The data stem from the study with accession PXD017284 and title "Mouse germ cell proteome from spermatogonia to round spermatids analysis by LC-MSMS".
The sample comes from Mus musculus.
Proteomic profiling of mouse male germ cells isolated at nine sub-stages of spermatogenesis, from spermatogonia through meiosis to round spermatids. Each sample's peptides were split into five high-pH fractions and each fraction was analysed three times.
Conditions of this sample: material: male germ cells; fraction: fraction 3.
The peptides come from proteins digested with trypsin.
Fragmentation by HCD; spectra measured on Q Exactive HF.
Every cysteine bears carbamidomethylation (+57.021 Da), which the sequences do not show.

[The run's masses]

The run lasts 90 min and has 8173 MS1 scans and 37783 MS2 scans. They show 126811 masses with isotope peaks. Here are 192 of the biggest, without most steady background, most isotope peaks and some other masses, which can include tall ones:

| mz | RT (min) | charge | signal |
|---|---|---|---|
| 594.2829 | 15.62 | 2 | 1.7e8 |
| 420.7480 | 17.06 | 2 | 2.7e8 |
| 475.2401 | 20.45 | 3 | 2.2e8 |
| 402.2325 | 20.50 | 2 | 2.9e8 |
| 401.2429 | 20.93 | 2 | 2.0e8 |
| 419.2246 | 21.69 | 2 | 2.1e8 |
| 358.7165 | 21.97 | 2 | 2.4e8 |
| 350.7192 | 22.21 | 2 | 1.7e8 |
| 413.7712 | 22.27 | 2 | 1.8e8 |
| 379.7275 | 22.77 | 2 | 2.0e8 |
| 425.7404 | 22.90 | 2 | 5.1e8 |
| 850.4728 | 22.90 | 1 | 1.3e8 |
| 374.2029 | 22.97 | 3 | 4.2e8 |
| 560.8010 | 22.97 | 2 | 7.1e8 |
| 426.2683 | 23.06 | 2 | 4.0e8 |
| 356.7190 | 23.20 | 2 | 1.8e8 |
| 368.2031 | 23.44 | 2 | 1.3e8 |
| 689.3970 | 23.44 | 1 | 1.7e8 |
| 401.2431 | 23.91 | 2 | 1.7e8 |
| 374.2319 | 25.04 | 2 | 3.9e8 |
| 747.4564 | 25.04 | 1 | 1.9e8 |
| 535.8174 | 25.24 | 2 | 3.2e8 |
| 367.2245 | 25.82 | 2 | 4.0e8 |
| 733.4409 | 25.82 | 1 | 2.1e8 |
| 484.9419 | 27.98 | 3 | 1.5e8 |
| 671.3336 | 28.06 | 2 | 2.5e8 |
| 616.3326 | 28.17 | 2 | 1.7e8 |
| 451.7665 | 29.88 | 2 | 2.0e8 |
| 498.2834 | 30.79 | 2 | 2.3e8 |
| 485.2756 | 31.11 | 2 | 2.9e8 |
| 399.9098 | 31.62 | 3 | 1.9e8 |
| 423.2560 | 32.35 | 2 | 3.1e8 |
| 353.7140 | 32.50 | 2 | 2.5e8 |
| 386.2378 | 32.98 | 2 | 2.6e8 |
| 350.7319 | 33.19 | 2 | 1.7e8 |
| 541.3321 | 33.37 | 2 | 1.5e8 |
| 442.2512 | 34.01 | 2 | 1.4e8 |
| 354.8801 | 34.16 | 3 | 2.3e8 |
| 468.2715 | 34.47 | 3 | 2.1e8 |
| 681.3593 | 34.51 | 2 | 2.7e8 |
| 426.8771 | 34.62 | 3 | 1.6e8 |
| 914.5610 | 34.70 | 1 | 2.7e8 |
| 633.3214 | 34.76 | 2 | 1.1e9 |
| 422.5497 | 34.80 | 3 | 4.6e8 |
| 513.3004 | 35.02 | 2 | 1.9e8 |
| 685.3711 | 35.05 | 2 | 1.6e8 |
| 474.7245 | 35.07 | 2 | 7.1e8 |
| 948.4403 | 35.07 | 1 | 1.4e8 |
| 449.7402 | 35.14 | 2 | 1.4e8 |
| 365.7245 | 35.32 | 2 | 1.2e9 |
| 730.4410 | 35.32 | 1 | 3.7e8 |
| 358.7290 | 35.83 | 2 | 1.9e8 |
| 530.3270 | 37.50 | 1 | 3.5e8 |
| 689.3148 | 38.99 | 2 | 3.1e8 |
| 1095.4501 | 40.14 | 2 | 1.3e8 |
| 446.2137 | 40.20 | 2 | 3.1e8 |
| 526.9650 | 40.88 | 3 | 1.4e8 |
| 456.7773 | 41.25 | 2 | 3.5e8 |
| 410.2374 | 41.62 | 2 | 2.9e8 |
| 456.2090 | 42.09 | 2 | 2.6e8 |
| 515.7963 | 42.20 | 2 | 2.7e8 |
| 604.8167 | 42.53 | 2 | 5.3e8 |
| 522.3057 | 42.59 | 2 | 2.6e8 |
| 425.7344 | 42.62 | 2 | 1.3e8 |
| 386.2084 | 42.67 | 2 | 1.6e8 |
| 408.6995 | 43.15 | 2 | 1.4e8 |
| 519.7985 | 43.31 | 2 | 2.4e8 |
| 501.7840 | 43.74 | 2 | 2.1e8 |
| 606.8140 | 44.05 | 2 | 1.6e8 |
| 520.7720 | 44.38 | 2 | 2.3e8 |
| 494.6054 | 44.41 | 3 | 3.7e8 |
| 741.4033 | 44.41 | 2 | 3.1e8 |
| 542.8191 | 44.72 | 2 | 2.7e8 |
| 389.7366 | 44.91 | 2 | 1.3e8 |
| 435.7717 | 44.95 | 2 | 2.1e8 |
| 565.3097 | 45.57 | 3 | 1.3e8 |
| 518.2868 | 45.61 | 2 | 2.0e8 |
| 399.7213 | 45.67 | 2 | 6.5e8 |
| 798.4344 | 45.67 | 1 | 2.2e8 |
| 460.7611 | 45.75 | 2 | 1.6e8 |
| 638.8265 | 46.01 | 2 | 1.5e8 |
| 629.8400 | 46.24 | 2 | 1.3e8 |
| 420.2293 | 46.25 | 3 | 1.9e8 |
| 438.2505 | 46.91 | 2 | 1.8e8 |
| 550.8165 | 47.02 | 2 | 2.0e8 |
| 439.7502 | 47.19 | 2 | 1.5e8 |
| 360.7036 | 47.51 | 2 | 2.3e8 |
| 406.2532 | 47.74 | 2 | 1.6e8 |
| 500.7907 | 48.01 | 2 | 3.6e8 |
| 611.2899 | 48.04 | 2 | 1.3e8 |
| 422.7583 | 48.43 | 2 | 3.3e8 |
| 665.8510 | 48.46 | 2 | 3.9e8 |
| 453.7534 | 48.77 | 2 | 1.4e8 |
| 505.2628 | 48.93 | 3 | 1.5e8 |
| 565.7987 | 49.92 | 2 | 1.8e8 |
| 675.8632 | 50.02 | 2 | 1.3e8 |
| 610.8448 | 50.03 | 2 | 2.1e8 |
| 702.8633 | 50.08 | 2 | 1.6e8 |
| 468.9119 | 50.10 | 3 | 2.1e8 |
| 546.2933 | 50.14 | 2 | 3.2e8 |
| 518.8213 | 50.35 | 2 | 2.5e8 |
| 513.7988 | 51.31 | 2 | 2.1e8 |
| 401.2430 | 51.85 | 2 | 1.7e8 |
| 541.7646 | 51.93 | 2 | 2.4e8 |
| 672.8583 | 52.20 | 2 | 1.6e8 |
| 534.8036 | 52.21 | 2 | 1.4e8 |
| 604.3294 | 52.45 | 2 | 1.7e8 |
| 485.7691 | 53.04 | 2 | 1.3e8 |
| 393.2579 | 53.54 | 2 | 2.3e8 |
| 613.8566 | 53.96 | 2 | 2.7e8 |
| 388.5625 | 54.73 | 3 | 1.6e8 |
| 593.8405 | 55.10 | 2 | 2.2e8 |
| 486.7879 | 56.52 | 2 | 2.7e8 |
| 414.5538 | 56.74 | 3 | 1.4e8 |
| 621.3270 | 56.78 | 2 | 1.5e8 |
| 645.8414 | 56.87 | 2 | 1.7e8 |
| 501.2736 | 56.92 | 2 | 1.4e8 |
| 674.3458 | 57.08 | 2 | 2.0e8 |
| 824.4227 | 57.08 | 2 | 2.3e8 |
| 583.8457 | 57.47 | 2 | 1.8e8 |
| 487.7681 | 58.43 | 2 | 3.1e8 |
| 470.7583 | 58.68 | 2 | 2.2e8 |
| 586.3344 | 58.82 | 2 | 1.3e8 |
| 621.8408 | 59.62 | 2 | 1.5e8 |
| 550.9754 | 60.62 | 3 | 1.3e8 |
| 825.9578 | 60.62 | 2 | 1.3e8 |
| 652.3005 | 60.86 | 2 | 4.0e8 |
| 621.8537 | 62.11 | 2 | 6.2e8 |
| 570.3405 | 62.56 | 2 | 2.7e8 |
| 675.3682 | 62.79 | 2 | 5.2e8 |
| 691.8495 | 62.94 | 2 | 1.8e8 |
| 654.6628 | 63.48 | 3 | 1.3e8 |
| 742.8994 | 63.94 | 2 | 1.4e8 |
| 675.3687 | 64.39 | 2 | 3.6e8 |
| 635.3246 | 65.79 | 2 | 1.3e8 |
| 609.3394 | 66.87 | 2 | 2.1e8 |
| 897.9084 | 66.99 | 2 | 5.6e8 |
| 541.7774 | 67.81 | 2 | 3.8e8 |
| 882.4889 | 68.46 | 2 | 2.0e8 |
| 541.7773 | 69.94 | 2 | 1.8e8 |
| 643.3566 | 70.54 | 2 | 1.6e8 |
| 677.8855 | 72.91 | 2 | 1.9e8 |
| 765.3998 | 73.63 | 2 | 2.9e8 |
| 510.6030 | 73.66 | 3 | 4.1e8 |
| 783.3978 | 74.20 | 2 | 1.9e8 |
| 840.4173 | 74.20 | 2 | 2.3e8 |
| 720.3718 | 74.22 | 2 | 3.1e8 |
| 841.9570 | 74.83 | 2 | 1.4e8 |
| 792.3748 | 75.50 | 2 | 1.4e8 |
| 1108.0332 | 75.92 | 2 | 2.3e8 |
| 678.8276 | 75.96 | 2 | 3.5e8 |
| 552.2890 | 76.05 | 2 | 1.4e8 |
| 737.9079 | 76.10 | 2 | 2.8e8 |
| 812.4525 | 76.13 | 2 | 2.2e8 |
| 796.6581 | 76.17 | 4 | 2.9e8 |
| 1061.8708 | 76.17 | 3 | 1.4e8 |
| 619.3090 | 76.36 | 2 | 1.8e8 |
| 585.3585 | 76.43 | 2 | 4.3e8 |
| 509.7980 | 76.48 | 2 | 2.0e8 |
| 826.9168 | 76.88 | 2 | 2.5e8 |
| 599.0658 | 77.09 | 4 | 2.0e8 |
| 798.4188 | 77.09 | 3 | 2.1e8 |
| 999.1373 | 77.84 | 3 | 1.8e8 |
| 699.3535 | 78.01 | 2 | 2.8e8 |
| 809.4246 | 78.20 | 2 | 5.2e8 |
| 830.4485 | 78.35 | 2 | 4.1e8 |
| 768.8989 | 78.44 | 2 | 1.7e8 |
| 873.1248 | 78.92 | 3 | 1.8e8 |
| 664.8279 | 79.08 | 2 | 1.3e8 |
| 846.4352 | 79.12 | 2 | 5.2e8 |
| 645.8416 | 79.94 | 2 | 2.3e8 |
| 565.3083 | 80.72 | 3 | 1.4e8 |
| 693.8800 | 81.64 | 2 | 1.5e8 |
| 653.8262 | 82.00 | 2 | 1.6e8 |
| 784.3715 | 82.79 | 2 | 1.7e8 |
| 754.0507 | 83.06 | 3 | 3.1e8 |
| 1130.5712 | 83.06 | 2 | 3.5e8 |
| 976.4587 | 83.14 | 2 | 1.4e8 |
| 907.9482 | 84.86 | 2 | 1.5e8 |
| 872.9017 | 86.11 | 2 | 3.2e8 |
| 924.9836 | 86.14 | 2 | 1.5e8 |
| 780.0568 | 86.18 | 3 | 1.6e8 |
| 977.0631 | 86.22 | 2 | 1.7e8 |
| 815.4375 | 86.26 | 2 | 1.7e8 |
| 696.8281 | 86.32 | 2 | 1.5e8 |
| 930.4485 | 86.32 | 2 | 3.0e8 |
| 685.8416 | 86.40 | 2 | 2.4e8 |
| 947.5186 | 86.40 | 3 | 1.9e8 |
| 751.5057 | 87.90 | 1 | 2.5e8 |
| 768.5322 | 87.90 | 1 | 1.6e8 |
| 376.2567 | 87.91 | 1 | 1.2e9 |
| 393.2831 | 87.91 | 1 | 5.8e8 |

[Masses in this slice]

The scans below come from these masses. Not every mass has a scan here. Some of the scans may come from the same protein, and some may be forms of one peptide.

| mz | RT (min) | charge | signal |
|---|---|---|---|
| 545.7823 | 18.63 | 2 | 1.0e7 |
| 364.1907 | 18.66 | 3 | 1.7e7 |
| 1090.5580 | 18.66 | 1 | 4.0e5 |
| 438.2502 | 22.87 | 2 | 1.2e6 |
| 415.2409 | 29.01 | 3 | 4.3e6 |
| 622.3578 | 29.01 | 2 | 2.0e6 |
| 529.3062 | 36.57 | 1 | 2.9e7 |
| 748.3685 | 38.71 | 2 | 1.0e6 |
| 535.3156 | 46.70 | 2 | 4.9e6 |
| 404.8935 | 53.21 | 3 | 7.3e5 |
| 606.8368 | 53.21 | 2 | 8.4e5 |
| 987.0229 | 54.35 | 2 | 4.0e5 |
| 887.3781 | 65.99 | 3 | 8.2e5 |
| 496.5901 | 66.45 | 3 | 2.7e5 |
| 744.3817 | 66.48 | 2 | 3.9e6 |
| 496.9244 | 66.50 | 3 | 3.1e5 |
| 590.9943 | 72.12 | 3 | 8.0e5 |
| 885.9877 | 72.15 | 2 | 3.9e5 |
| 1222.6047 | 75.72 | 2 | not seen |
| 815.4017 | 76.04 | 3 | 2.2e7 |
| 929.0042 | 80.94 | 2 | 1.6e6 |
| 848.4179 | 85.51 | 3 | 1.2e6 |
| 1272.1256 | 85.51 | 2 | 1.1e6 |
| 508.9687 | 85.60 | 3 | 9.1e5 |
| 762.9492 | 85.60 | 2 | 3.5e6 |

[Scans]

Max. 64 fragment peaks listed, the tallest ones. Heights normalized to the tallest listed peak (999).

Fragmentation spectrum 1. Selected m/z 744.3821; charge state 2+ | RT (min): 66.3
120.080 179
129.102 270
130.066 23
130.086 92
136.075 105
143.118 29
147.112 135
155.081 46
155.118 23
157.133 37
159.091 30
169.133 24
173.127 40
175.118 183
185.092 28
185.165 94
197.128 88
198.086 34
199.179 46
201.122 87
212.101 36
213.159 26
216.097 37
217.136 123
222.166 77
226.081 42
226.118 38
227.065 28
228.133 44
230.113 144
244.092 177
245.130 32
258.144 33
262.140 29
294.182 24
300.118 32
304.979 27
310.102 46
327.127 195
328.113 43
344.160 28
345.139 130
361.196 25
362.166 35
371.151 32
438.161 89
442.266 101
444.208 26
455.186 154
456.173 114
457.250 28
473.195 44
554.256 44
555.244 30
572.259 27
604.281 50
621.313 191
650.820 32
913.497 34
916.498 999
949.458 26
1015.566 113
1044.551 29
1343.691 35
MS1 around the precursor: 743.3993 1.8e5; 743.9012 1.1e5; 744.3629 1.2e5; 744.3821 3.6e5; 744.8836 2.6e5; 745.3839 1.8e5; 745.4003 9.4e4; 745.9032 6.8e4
Annotated peaks: 136.075 = imm(Y), 159.091 = imm(W), 169.133 = int VP-CO, 175.118 = y1, 197.128 = int VP, 212.101 = int TQ-H2O, 216.097 = a2, 226.081 = b2-H2O, 227.065 = b2-NH3, 228.133 = int QV, 230.113 = int TQ, 244.092 = b2, 327.127 = b3-H2O, 328.113 = b3-NH3, 345.139 = b3, 361.196 = y2, 444.208 = int DTQV, 455.186 = b4-H2O, 456.173 = b4-NH3, 473.195 = b4, 554.256 = b5-H2O, 555.244 = b5-NH3, 572.259 = b5, 604.281 = y4-NH3, 621.313 = y4, 916.498 = y7, 1015.566 = y8
Potential peptides:
- QDTQVPVVPYWR (99%)

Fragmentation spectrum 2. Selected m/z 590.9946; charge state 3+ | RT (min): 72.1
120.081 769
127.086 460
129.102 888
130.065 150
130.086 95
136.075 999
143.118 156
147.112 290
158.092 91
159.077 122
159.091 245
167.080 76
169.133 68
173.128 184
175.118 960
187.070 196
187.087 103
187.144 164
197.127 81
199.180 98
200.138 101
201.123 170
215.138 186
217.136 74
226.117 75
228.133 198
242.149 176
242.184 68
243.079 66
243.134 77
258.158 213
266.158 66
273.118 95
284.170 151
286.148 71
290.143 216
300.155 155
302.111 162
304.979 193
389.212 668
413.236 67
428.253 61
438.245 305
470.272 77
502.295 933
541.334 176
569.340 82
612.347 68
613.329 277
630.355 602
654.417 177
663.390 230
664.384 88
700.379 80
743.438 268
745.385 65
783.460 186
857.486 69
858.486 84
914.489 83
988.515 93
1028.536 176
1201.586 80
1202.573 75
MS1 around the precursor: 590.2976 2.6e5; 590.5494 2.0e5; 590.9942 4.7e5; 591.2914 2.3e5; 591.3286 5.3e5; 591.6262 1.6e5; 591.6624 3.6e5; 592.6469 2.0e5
Annotated peaks: 158.092 = y1-NH3, 175.118 = y1, 242.184 = b2, 273.118 = y2-NH3, 290.143 = y2, 300.155 = int GEL, 389.212 = y3, 413.236 = int GELI, 428.253 = b4, 502.295 = y4, 541.334 = b5, 612.347 = y5-H2O, 613.329 = y5-NH3, 630.355 = y5, 654.417 = b6, 743.438 = y6, 783.460 = b7, 857.486 = y7, 914.489 = b8, 988.515 = y8, 1028.536 = b9
Potential peptides:
- LKGELIEMNLQIVDR (99%)

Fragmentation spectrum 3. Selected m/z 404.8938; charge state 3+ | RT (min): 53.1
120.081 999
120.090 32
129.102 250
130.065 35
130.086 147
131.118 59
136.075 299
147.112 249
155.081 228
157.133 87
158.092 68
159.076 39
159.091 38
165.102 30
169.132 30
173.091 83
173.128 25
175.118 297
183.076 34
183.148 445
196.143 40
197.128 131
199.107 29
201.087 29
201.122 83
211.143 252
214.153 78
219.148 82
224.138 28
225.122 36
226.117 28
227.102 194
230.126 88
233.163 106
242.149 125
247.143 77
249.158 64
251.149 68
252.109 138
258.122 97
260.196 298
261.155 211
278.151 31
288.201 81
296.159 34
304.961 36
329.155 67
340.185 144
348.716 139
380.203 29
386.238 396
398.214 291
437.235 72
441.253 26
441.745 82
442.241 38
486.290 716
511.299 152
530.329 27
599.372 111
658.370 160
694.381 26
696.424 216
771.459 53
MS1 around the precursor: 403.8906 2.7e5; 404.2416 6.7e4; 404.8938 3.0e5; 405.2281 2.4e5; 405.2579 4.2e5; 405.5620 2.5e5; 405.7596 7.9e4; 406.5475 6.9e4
Annotated peaks: 120.081 = imm(F), 129.102 = y1-H2O, 130.086 = y1-NH3, 147.112 = y1, 173.091 = a2, 183.076 = b2-H2O, 201.087 = b2, 261.155 = y2, 296.159 = b3-H2O, 380.203 = y3-H2O, 398.214 = y3, 441.745 = y7-NH3 2+, 511.299 = y4, 658.370 = y5, 771.459 = y6
Potential peptides:
- EALQLFIHNK (99%)

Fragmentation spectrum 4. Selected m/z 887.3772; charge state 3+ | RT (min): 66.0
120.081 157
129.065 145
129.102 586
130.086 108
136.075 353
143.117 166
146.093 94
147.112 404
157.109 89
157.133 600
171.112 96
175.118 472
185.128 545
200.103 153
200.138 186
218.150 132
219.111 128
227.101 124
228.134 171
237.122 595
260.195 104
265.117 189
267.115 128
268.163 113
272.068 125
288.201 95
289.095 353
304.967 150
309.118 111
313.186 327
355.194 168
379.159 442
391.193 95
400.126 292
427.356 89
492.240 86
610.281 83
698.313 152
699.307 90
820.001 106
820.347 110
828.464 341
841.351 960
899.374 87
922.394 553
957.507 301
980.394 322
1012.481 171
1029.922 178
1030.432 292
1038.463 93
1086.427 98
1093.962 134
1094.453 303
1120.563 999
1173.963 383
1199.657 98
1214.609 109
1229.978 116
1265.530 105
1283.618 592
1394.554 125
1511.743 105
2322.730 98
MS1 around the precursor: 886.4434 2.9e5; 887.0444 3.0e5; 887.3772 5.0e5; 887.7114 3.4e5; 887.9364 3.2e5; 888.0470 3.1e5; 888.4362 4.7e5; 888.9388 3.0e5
Annotated peaks: 120.081 = imm(F), 136.075 = imm(Y), 157.109 = y1-H2O, 157.133 = a2, 175.118 = y1, 185.128 = b2, 313.186 = b3, 391.193 = int QVY, 698.313 = y6, 841.351 = y14 2+, 922.394 = y8, 980.394 = y16 2+, 1029.922 = y17 2+, 1030.432 = y17 2+ M+1, 1093.962 = y18 2+, 1173.963 = y19 2+, 1394.554 = y12
Potential peptides:
- LAQCQVYDMRPEMDSHGMFGMR as its M+1 isotope (90%)

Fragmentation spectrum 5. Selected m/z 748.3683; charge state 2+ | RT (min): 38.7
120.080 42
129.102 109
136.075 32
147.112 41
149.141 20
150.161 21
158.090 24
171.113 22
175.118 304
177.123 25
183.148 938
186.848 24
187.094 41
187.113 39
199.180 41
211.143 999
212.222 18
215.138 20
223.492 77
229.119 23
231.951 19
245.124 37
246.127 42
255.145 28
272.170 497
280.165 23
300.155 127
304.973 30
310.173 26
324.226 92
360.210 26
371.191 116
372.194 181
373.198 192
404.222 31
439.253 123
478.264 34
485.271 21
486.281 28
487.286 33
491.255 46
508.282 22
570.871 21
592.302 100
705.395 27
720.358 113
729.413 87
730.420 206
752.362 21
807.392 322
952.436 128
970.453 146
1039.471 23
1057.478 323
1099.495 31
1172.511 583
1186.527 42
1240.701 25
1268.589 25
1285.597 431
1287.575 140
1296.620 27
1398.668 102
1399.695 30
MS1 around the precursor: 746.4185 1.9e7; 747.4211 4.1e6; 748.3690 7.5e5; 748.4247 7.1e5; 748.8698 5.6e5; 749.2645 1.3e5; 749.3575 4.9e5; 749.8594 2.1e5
Annotated peaks: 136.075 = imm(Y), 158.090 = y1-NH3, 175.118 = y1, 183.148 = a2, 211.143 = b2, 229.119 = int ID, 324.226 = b3, 404.222 = y4, 439.253 = b4, 491.255 = y5, 592.302 = y6, 720.358 = y7, 807.392 = y8, 952.436 = y9-H2O, 970.453 = y9, 1039.471 = y10-H2O, 1057.478 = y10, 1172.511 = y11, 1285.597 = y12, 1398.668 = y13
Potential peptides:
- PLIDSYSQTSGTAR (99%)

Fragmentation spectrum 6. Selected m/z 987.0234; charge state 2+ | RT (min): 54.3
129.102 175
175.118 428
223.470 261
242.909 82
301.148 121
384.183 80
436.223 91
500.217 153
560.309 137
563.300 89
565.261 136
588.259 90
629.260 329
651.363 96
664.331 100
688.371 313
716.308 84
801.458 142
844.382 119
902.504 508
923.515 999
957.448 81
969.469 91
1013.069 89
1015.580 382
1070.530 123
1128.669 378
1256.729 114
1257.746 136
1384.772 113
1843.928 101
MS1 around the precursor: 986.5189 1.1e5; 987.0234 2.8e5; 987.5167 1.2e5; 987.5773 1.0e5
Annotated peaks: 175.118 = y1, 301.148 = b3, 560.309 = y5, 588.259 = b6, 688.371 = y6, 716.308 = b7, 801.458 = y7, 844.382 = b8, 902.504 = y8, 957.448 = b9, 1015.580 = y9, 1070.530 = b10, 1128.669 = y10, 1256.729 = y11, 1384.772 = y12, 1843.928 = y17
Potential peptides:
- KGDEGTQQLLTLQSQVAR as its M+1 isotope (99%)

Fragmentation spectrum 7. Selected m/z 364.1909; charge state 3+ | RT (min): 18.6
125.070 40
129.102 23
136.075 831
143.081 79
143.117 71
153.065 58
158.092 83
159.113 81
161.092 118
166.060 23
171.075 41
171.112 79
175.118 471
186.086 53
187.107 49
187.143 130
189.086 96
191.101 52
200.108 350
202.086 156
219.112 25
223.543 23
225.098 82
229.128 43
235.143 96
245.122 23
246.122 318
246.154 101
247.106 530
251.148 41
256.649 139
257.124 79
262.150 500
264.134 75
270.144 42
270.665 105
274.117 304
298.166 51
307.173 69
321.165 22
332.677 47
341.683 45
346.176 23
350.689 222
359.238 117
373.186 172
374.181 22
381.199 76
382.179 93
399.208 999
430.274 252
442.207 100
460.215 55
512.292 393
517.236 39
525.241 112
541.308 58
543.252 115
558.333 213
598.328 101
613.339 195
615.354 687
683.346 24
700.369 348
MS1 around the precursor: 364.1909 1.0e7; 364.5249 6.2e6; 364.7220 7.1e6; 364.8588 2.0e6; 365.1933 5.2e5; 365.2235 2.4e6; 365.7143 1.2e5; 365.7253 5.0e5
Annotated peaks: 136.075 = imm(Y), 158.092 = y1-NH3, 159.113 = int VS-CO, 161.092 = int ST-CO, 171.075 = int ST-H2O, 175.118 = y1, 187.107 = int VS, 189.086 = int ST, 191.101 = y3-H2O 2+, 200.108 = y3 2+, 225.098 = int HS, 245.122 = y2-NH3, 251.148 = int IH, 256.649 = y4 2+, 262.150 = y2, 264.134 = a2, 274.117 = b2-H2O, 298.166 = y5-H2O 2+, 307.173 = y5 2+, 341.683 = y6-H2O 2+, 350.689 = y6 2+, 373.186 = b3-H2O, 381.199 = y3-H2O, 382.179 = y3-NH3, 399.208 = y3, 460.215 = b4-H2O, 512.292 = y4, 613.339 = y5, 683.346 = y6-NH3, 700.369 = y6
Potential peptides:
- QYVSTIHSR (99%)

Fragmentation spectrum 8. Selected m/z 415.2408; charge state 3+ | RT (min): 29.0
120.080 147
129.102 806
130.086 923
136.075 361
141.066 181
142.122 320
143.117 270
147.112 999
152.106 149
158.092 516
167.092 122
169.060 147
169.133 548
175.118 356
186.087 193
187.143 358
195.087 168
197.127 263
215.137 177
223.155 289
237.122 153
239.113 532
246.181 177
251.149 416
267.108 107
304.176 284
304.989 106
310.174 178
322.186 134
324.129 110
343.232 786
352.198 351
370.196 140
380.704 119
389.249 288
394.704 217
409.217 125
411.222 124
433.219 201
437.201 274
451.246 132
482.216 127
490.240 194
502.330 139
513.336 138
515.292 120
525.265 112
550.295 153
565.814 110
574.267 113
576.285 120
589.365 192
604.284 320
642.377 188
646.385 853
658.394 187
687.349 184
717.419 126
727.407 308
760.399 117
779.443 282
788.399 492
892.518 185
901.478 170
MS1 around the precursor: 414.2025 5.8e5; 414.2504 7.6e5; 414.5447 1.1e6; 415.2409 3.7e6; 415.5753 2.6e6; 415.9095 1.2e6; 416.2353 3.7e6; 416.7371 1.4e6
Annotated peaks: 129.102 = y1-H2O, 130.086 = y1-NH3, 147.112 = y1, 187.143 = a2, 197.127 = b2-H2O, 215.137 = b2, 246.181 = y2, 324.129 = int HEG, 343.232 = y3, 352.198 = b3, 394.704 = b7 2+, 451.246 = b8 2+, 513.336 = y5, 515.292 = y9 2+, 565.814 = y10 2+, 642.377 = y6, 779.443 = y7, 788.399 = b7, 892.518 = y8, 901.478 = b8
Potential peptides:
- LTHLHEGLPVK (99%)
Likely co-fragmented peptide: NAGSLLTR (2+), giving 175.118 = y1, 186.087 = b2, 389.249 = y3, 502.330 = y4, 589.365 = y5, 646.385 = y6, 717.419 = y7

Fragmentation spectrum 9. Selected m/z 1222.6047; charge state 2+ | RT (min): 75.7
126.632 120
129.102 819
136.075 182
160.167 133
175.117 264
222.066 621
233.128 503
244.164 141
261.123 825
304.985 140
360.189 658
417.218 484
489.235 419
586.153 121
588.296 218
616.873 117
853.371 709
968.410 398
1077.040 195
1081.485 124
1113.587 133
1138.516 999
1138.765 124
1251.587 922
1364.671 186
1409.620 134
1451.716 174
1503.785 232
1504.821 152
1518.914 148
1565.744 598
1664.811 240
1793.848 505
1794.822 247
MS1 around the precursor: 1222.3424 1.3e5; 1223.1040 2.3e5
Annotated peaks: 136.075 = imm(Y), 175.117 = y1, 233.128 = int YP-CO, 261.123 = int YP, 360.189 = int PYV, 417.218 = y3, 489.235 = int PYVE, 588.296 = int PYVEV, 853.371 = y7, 968.410 = y8, 1081.485 = y9, 1138.516 = y10, 1251.587 = y11, 1364.671 = y12, 1451.716 = y13, 1565.744 = y14, 1664.811 = y15, 1793.848 = y16
Potential peptides:
- KYPYVEVNSILGIDSAYDQNR (99%)

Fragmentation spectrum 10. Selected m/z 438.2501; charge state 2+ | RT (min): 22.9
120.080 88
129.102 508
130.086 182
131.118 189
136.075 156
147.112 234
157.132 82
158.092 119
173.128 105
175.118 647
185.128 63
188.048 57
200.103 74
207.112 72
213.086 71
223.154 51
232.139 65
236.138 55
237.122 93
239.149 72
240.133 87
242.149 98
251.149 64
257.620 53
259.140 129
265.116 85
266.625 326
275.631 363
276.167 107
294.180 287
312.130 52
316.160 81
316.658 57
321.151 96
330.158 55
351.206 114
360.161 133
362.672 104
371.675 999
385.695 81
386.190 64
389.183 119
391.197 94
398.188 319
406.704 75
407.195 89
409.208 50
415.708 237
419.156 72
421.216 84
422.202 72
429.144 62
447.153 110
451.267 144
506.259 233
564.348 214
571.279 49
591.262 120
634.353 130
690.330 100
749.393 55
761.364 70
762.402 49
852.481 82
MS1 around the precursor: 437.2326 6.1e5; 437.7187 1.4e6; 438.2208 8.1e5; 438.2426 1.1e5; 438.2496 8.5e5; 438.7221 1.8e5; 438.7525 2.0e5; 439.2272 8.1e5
Annotated peaks: 120.080 = imm(F), 129.102 = y1-H2O, 130.086 = y1-NH3, 147.112 = y1, 242.149 = b2, 276.167 = y2-H2O, 294.180 = y2, 391.197 = y3-H2O, 409.208 = y3, 506.259 = y4, 634.353 = y5
Potential peptides:
- LQKPDFK (99%)

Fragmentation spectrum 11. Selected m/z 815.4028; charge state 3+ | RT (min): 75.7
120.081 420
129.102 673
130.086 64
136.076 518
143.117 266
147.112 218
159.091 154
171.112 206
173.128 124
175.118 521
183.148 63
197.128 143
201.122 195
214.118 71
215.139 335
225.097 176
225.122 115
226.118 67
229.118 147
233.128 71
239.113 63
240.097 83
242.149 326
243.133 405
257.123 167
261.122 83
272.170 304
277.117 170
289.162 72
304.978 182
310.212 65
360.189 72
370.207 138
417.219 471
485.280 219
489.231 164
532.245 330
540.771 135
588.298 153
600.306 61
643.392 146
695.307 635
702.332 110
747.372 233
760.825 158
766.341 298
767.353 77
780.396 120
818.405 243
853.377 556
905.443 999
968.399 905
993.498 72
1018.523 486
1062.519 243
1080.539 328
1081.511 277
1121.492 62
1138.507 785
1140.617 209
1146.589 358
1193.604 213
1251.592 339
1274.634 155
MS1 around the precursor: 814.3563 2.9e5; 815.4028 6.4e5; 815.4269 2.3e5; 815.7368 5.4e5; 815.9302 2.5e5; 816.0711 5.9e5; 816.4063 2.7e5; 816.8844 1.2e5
Same neutral mass as scan 9, in a different charge state and at about the same time. The peaks in common include scan 9's y1, y3, y7, y8, y10 and y11.
Annotated peaks: 136.076 = imm(Y), 143.117 = int LG-CO, 171.112 = int LG, 173.128 = int SI-CO, 175.118 = y1, 201.122 = int SI, 214.118 = int VN, 229.118 = int VE, 233.128 = int YP-CO, 261.122 = int YP, 289.162 = y2, 360.189 = int PYV, 417.219 = y3, 489.231 = int PYVE, 532.245 = y4, 540.771 = b9 2+, 588.298 = b10-H2O 2+, 695.307 = y5, 766.341 = y6, 780.396 = b6, 853.377 = y7, 968.399 = y8, 993.498 = b8, 1062.519 = b9-H2O, 1080.539 = b9, 1121.492 = y10-NH3, 1138.507 = y10, 1193.604 = b10, 1251.592 = y11
Potential peptides:
- KYPYVEVNSILGIDSAYDQNR (99%)
Likely co-fragmented peptide: ELLQQISAFDNVPR (2+), giving 243.133 = b2, 272.170 = y2, 485.280 = y4, 600.306 = y5, 747.372 = y6, 905.443 = y8, 1018.523 = y9, 1146.589 = y10

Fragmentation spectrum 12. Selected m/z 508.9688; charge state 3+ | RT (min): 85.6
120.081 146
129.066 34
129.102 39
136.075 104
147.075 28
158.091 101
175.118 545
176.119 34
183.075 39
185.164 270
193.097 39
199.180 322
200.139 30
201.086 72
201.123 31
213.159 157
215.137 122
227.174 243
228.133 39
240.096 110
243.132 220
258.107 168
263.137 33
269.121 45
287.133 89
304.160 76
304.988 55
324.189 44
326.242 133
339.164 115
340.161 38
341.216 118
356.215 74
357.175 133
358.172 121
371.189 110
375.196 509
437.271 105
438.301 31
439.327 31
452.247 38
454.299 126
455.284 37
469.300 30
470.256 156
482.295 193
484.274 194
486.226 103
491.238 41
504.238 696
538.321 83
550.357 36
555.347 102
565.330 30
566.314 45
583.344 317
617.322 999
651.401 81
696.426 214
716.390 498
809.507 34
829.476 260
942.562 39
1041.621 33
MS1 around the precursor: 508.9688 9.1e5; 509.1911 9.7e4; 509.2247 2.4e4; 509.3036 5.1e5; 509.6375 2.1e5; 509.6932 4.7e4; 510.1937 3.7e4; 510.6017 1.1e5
Annotated peaks: 158.091 = y1-NH3, 175.118 = y1, 183.075 = int EA-H2O, 185.164 = int VL-CO, 199.180 = a2, 200.139 = int QV-CO, 201.086 = int EA, 213.159 = int VL, 215.137 = int LE-CO, 227.174 = b2, 228.133 = int QV, 240.096 = int EQ-H2O, 243.132 = int LE, 258.107 = int EQ, 287.133 = y2-NH3, 304.160 = y2, 326.242 = int VLL, 339.164 = int EQV-H2O, 341.216 = int QVL, 356.215 = b3, 357.175 = int EQV, 358.172 = y3-NH3, 371.189 = int LEQ, 375.196 = y3, 439.327 = int LLVL, 454.299 = int QVLL, 455.284 = int LVLE, 470.256 = int LEQV, 484.274 = b4, 486.226 = y4-H2O, 504.238 = y4, 555.347 = a5, 565.330 = b5-H2O, 566.314 = b5-NH3, 583.344 = b5, 617.322 = y5, 696.426 = b6, 716.390 = y6, 809.507 = b7, 829.476 = y7, 942.562 = y8, 1041.621 = y9
Potential peptides:
- LLEQVLLVLEAER (99%)

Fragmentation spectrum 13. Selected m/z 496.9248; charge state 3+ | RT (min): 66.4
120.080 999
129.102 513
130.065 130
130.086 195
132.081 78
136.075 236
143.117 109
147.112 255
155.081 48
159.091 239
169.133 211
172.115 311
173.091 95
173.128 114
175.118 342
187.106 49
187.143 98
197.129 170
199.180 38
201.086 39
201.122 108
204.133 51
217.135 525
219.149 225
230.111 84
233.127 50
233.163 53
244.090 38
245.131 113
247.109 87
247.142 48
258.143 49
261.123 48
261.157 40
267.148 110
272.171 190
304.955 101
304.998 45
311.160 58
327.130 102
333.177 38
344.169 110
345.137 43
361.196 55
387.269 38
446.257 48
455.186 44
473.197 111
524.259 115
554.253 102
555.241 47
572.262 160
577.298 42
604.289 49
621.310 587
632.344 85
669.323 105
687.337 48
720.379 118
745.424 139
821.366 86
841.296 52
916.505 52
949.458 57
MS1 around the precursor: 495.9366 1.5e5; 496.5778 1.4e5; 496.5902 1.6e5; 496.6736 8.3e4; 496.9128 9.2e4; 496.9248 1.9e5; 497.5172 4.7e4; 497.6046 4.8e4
Annotated peaks: 136.075 = imm(Y), 159.091 = imm(W), 175.118 = y1, 244.090 = b2, 311.160 = y4 2+, 327.130 = b3-H2O, 344.169 = y2-NH3, 345.137 = b3, 361.196 = y2, 455.186 = b4-H2O, 473.197 = b4, 524.259 = y3, 554.253 = b5-H2O, 555.241 = b5-NH3, 572.262 = b5, 604.289 = y4-NH3, 621.310 = y4, 669.323 = b6, 720.379 = y5, 916.505 = y7
Potential peptides:
- QDTQVPVVPYWR as its M+1 isotope (99%)

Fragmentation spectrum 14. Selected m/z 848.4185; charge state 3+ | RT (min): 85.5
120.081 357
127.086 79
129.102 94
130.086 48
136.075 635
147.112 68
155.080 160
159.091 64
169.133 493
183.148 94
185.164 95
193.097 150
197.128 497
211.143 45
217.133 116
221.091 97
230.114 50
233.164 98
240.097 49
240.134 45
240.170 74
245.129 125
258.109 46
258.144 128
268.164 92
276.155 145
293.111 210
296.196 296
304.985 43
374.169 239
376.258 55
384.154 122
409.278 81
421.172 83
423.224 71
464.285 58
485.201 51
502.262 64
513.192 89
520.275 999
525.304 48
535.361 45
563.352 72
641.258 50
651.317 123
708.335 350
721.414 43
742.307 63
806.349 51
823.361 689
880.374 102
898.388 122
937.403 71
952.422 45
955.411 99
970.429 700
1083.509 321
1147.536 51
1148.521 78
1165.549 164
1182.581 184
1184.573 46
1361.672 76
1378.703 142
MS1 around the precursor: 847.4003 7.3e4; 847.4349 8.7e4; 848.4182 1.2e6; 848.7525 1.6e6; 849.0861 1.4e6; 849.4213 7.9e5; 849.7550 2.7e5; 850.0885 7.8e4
Annotated peaks: 120.081 = imm(F), 127.086 = int GP-CO, 129.102 = y1-H2O, 130.086 = y1-NH3, 136.075 = imm(Y), 147.112 = y1, 155.080 = int GP, 169.133 = int PV-CO, 183.148 = int PL-CO, 193.097 = a2, 197.128 = int PV, 211.143 = int PL, 217.133 = int PF-CO, 221.091 = b2, 230.114 = int QT, 240.097 = int EQ-H2O, 245.129 = int PF, 258.109 = int EQ, 258.144 = y2-H2O, 268.164 = int GPL, 276.155 = y2, 293.111 = int YE, 296.196 = int PVV, 374.169 = int PFE, 384.154 = b3, 409.278 = int LPVV, 421.172 = int YEQ, 423.224 = y3, 485.201 = a4, 502.262 = y4-H2O, 513.192 = b4, 520.275 = y4, 641.258 = b5, 651.317 = y5, 708.335 = y6, 742.307 = b6, 823.361 = y7, 880.374 = b8-H2O, 898.388 = b8, 937.403 = b9-H2O, 952.422 = y8-H2O, 955.411 = b9, 970.429 = y8, 1083.509 = y9, 1147.536 = b11-H2O, 1148.521 = b11-NH3, 1165.549 = b11, 1182.581 = y10, 1361.672 = b13, 1378.703 = y12
Potential peptides:
- GYYEQTGVGPLPVVLFN[Deamidated]GMPFEK (99%)

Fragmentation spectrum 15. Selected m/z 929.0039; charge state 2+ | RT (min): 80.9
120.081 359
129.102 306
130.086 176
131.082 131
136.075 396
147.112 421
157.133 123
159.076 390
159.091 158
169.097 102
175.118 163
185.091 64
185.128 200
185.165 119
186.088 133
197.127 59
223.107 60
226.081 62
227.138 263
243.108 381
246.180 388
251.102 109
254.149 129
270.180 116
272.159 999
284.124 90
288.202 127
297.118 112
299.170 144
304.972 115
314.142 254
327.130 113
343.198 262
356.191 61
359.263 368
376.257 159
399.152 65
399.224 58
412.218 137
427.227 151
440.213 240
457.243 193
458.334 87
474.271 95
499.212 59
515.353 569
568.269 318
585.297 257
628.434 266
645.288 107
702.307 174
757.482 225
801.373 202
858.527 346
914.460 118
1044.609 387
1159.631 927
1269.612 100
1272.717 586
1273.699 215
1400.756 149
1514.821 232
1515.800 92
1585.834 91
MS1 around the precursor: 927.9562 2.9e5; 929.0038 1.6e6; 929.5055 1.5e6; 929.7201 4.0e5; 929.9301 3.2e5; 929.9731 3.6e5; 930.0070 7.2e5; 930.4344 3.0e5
Annotated peaks: 129.102 = y1-H2O, 130.086 = y1-NH3, 131.082 = a2, 147.112 = y1, 157.133 = int AL-CO, 159.076 = b2, 159.091 = imm(W), 185.128 = int AL, 186.088 = int AN, 243.108 = int NQ, 246.180 = y2, 254.149 = b3-H2O, 270.180 = int IGV, 272.159 = b3, 299.170 = int LAN, 343.198 = b4, 356.191 = int NQI, 359.263 = y3, 399.224 = int EIGV, 427.227 = int LANQ, 440.213 = b5-NH3, 457.243 = b5, 458.334 = y4, 515.353 = y5, 568.269 = b6-NH3, 585.297 = b6, 628.434 = y6, 757.482 = y7, 858.527 = y8, 1044.609 = y9, 1159.631 = y10, 1272.717 = y11, 1400.756 = y12, 1514.821 = y13, 1585.834 = y14
Potential peptides:
- SALANQIDWTEIGVIVK (99%)

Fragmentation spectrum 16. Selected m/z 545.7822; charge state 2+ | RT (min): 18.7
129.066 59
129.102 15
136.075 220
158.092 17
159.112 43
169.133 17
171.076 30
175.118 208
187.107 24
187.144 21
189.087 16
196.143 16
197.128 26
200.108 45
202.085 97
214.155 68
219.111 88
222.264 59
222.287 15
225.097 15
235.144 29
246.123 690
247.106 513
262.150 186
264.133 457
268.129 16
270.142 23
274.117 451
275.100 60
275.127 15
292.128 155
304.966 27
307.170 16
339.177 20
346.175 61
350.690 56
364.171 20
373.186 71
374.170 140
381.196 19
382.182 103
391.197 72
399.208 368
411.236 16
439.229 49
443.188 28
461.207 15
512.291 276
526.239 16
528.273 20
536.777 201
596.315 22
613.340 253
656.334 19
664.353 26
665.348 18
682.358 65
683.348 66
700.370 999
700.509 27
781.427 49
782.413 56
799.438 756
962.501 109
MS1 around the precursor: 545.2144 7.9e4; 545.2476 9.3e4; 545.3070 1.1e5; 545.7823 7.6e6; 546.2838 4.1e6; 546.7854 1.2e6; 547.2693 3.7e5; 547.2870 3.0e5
The same neutral mass as scan 7, in a different charge state and at about the same time. The peaks in common include that scan's y1, y2, y3, y4, y5, y5 2+, y6 and y6 2+.
Annotated peaks: 136.075 = imm(Y), 158.092 = y1-NH3, 159.112 = int VS-CO, 171.076 = int ST-H2O, 175.118 = y1, 187.107 = int VS, 189.087 = int ST, 225.097 = int HS, 262.150 = y2, 264.133 = a2, 274.117 = b2-H2O, 275.100 = b2-NH3, 292.128 = b2, 307.170 = y5 2+, 350.690 = y6 2+, 373.186 = b3-H2O, 374.170 = b3-NH3, 381.196 = y3-H2O, 382.182 = y3-NH3, 391.197 = b3, 399.208 = y3, 439.229 = int STIH, 512.291 = y4, 536.777 = p-H2O 2+, 596.315 = y5-NH3, 613.340 = y5, 682.358 = y6-H2O, 683.348 = y6-NH3, 700.370 = y6, 781.427 = y7-H2O, 782.413 = y7-NH3, 799.438 = y7, 962.501 = y8
Potential peptides:
- QYVSTIHSR (99%)

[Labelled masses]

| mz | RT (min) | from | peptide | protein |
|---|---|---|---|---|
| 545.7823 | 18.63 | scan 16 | QYVSTIHSR | Nup205 |
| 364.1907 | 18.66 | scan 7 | QYVSTIHSR | Nup205 |
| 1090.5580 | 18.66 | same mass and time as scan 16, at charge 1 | QYVSTIHSR | Nup205 |
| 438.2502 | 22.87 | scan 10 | LQKPDFK | Nemf |
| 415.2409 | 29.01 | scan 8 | LTHLHEGLPVK | Plod2 |
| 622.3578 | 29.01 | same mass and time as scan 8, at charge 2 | LTHLHEGLPVK | Plod2 |
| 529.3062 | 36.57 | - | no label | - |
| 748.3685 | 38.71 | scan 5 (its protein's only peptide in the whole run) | PLIDSYSQTSGTAR | Kmt2c (rests on one peptide) |
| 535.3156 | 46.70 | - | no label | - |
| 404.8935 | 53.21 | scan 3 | EALQLFIHNK | Plod2 |
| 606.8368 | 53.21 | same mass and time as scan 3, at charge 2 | EALQLFIHNK | Plod2 |
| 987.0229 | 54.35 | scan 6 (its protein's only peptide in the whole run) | KGDEGTQQLLTLQSQVAR as its M+1 isotope | Kif7 (rests on one peptide) |
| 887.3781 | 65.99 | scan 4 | LAQCQVYDMRPEMDSHGMFGMR as its M+1 isotope | Nup205 |
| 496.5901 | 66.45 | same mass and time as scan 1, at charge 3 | QDTQVPVVPYWR | Nup205 |
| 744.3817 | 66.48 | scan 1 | QDTQVPVVPYWR | Nup205 |
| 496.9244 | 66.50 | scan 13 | QDTQVPVVPYWR as its M+1 isotope | Nup205 |
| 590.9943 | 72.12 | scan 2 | LKGELIEMNLQIVDR | Nemf |
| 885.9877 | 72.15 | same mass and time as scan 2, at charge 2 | LKGELIEMNLQIVDR | Nemf |
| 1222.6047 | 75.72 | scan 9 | KYPYVEVNSILGIDSAYDQNR | Uggt1 |
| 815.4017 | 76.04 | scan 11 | KYPYVEVNSILGIDSAYDQNR | Uggt1 |
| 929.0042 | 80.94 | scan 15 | SALANQIDWTEIGVIVK | Nemf |
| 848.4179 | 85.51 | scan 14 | GYYEQTGVGPLPVVLFN[Deamidated]GMPFEK | Uggt1 |
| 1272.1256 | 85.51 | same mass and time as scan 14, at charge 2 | GYYEQTGVGPLPVVLFN[Deamidated]GMPFEK | Uggt1 |
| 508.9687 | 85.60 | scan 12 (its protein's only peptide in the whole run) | LLEQVLLVLEAER | Nop9 (rests on one peptide) |
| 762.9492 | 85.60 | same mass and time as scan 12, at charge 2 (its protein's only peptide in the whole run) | LLEQVLLVLEAER | Nop9 (rests on one peptide) |

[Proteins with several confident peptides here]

- Scans 1, 4, 7, 13 and 16: 3 peptides of MKIAA0225 protein (Nup205, Q6ZQG1). These scans cover residues 364-372, 1641-1662 and 1857-1868 of its 2067 residues.
- Scans 2, 10 and 15: 3 peptides of Ribosome quality control complex subunit NEMF (Nemf, Q8CCP0). These scans cover residues 41-47, 346-360 and 367-383 of its 1064 residues.
- Scans 3 and 8: 2 peptides of Procollagen-lysine,2-oxoglutarate 5-dioxygenase 2 (Plod2, Q9R0B9). These scans cover residues 326-335 and 714-724 of its 737 residues.
- Scans 9, 11 and 14: 2 peptides of UDP-glucose:glycoprotein glucosyltransferase 1 (Uggt1, Q6P5E4). These scans cover residues 596-616 and 621-643 of its 1551 residues.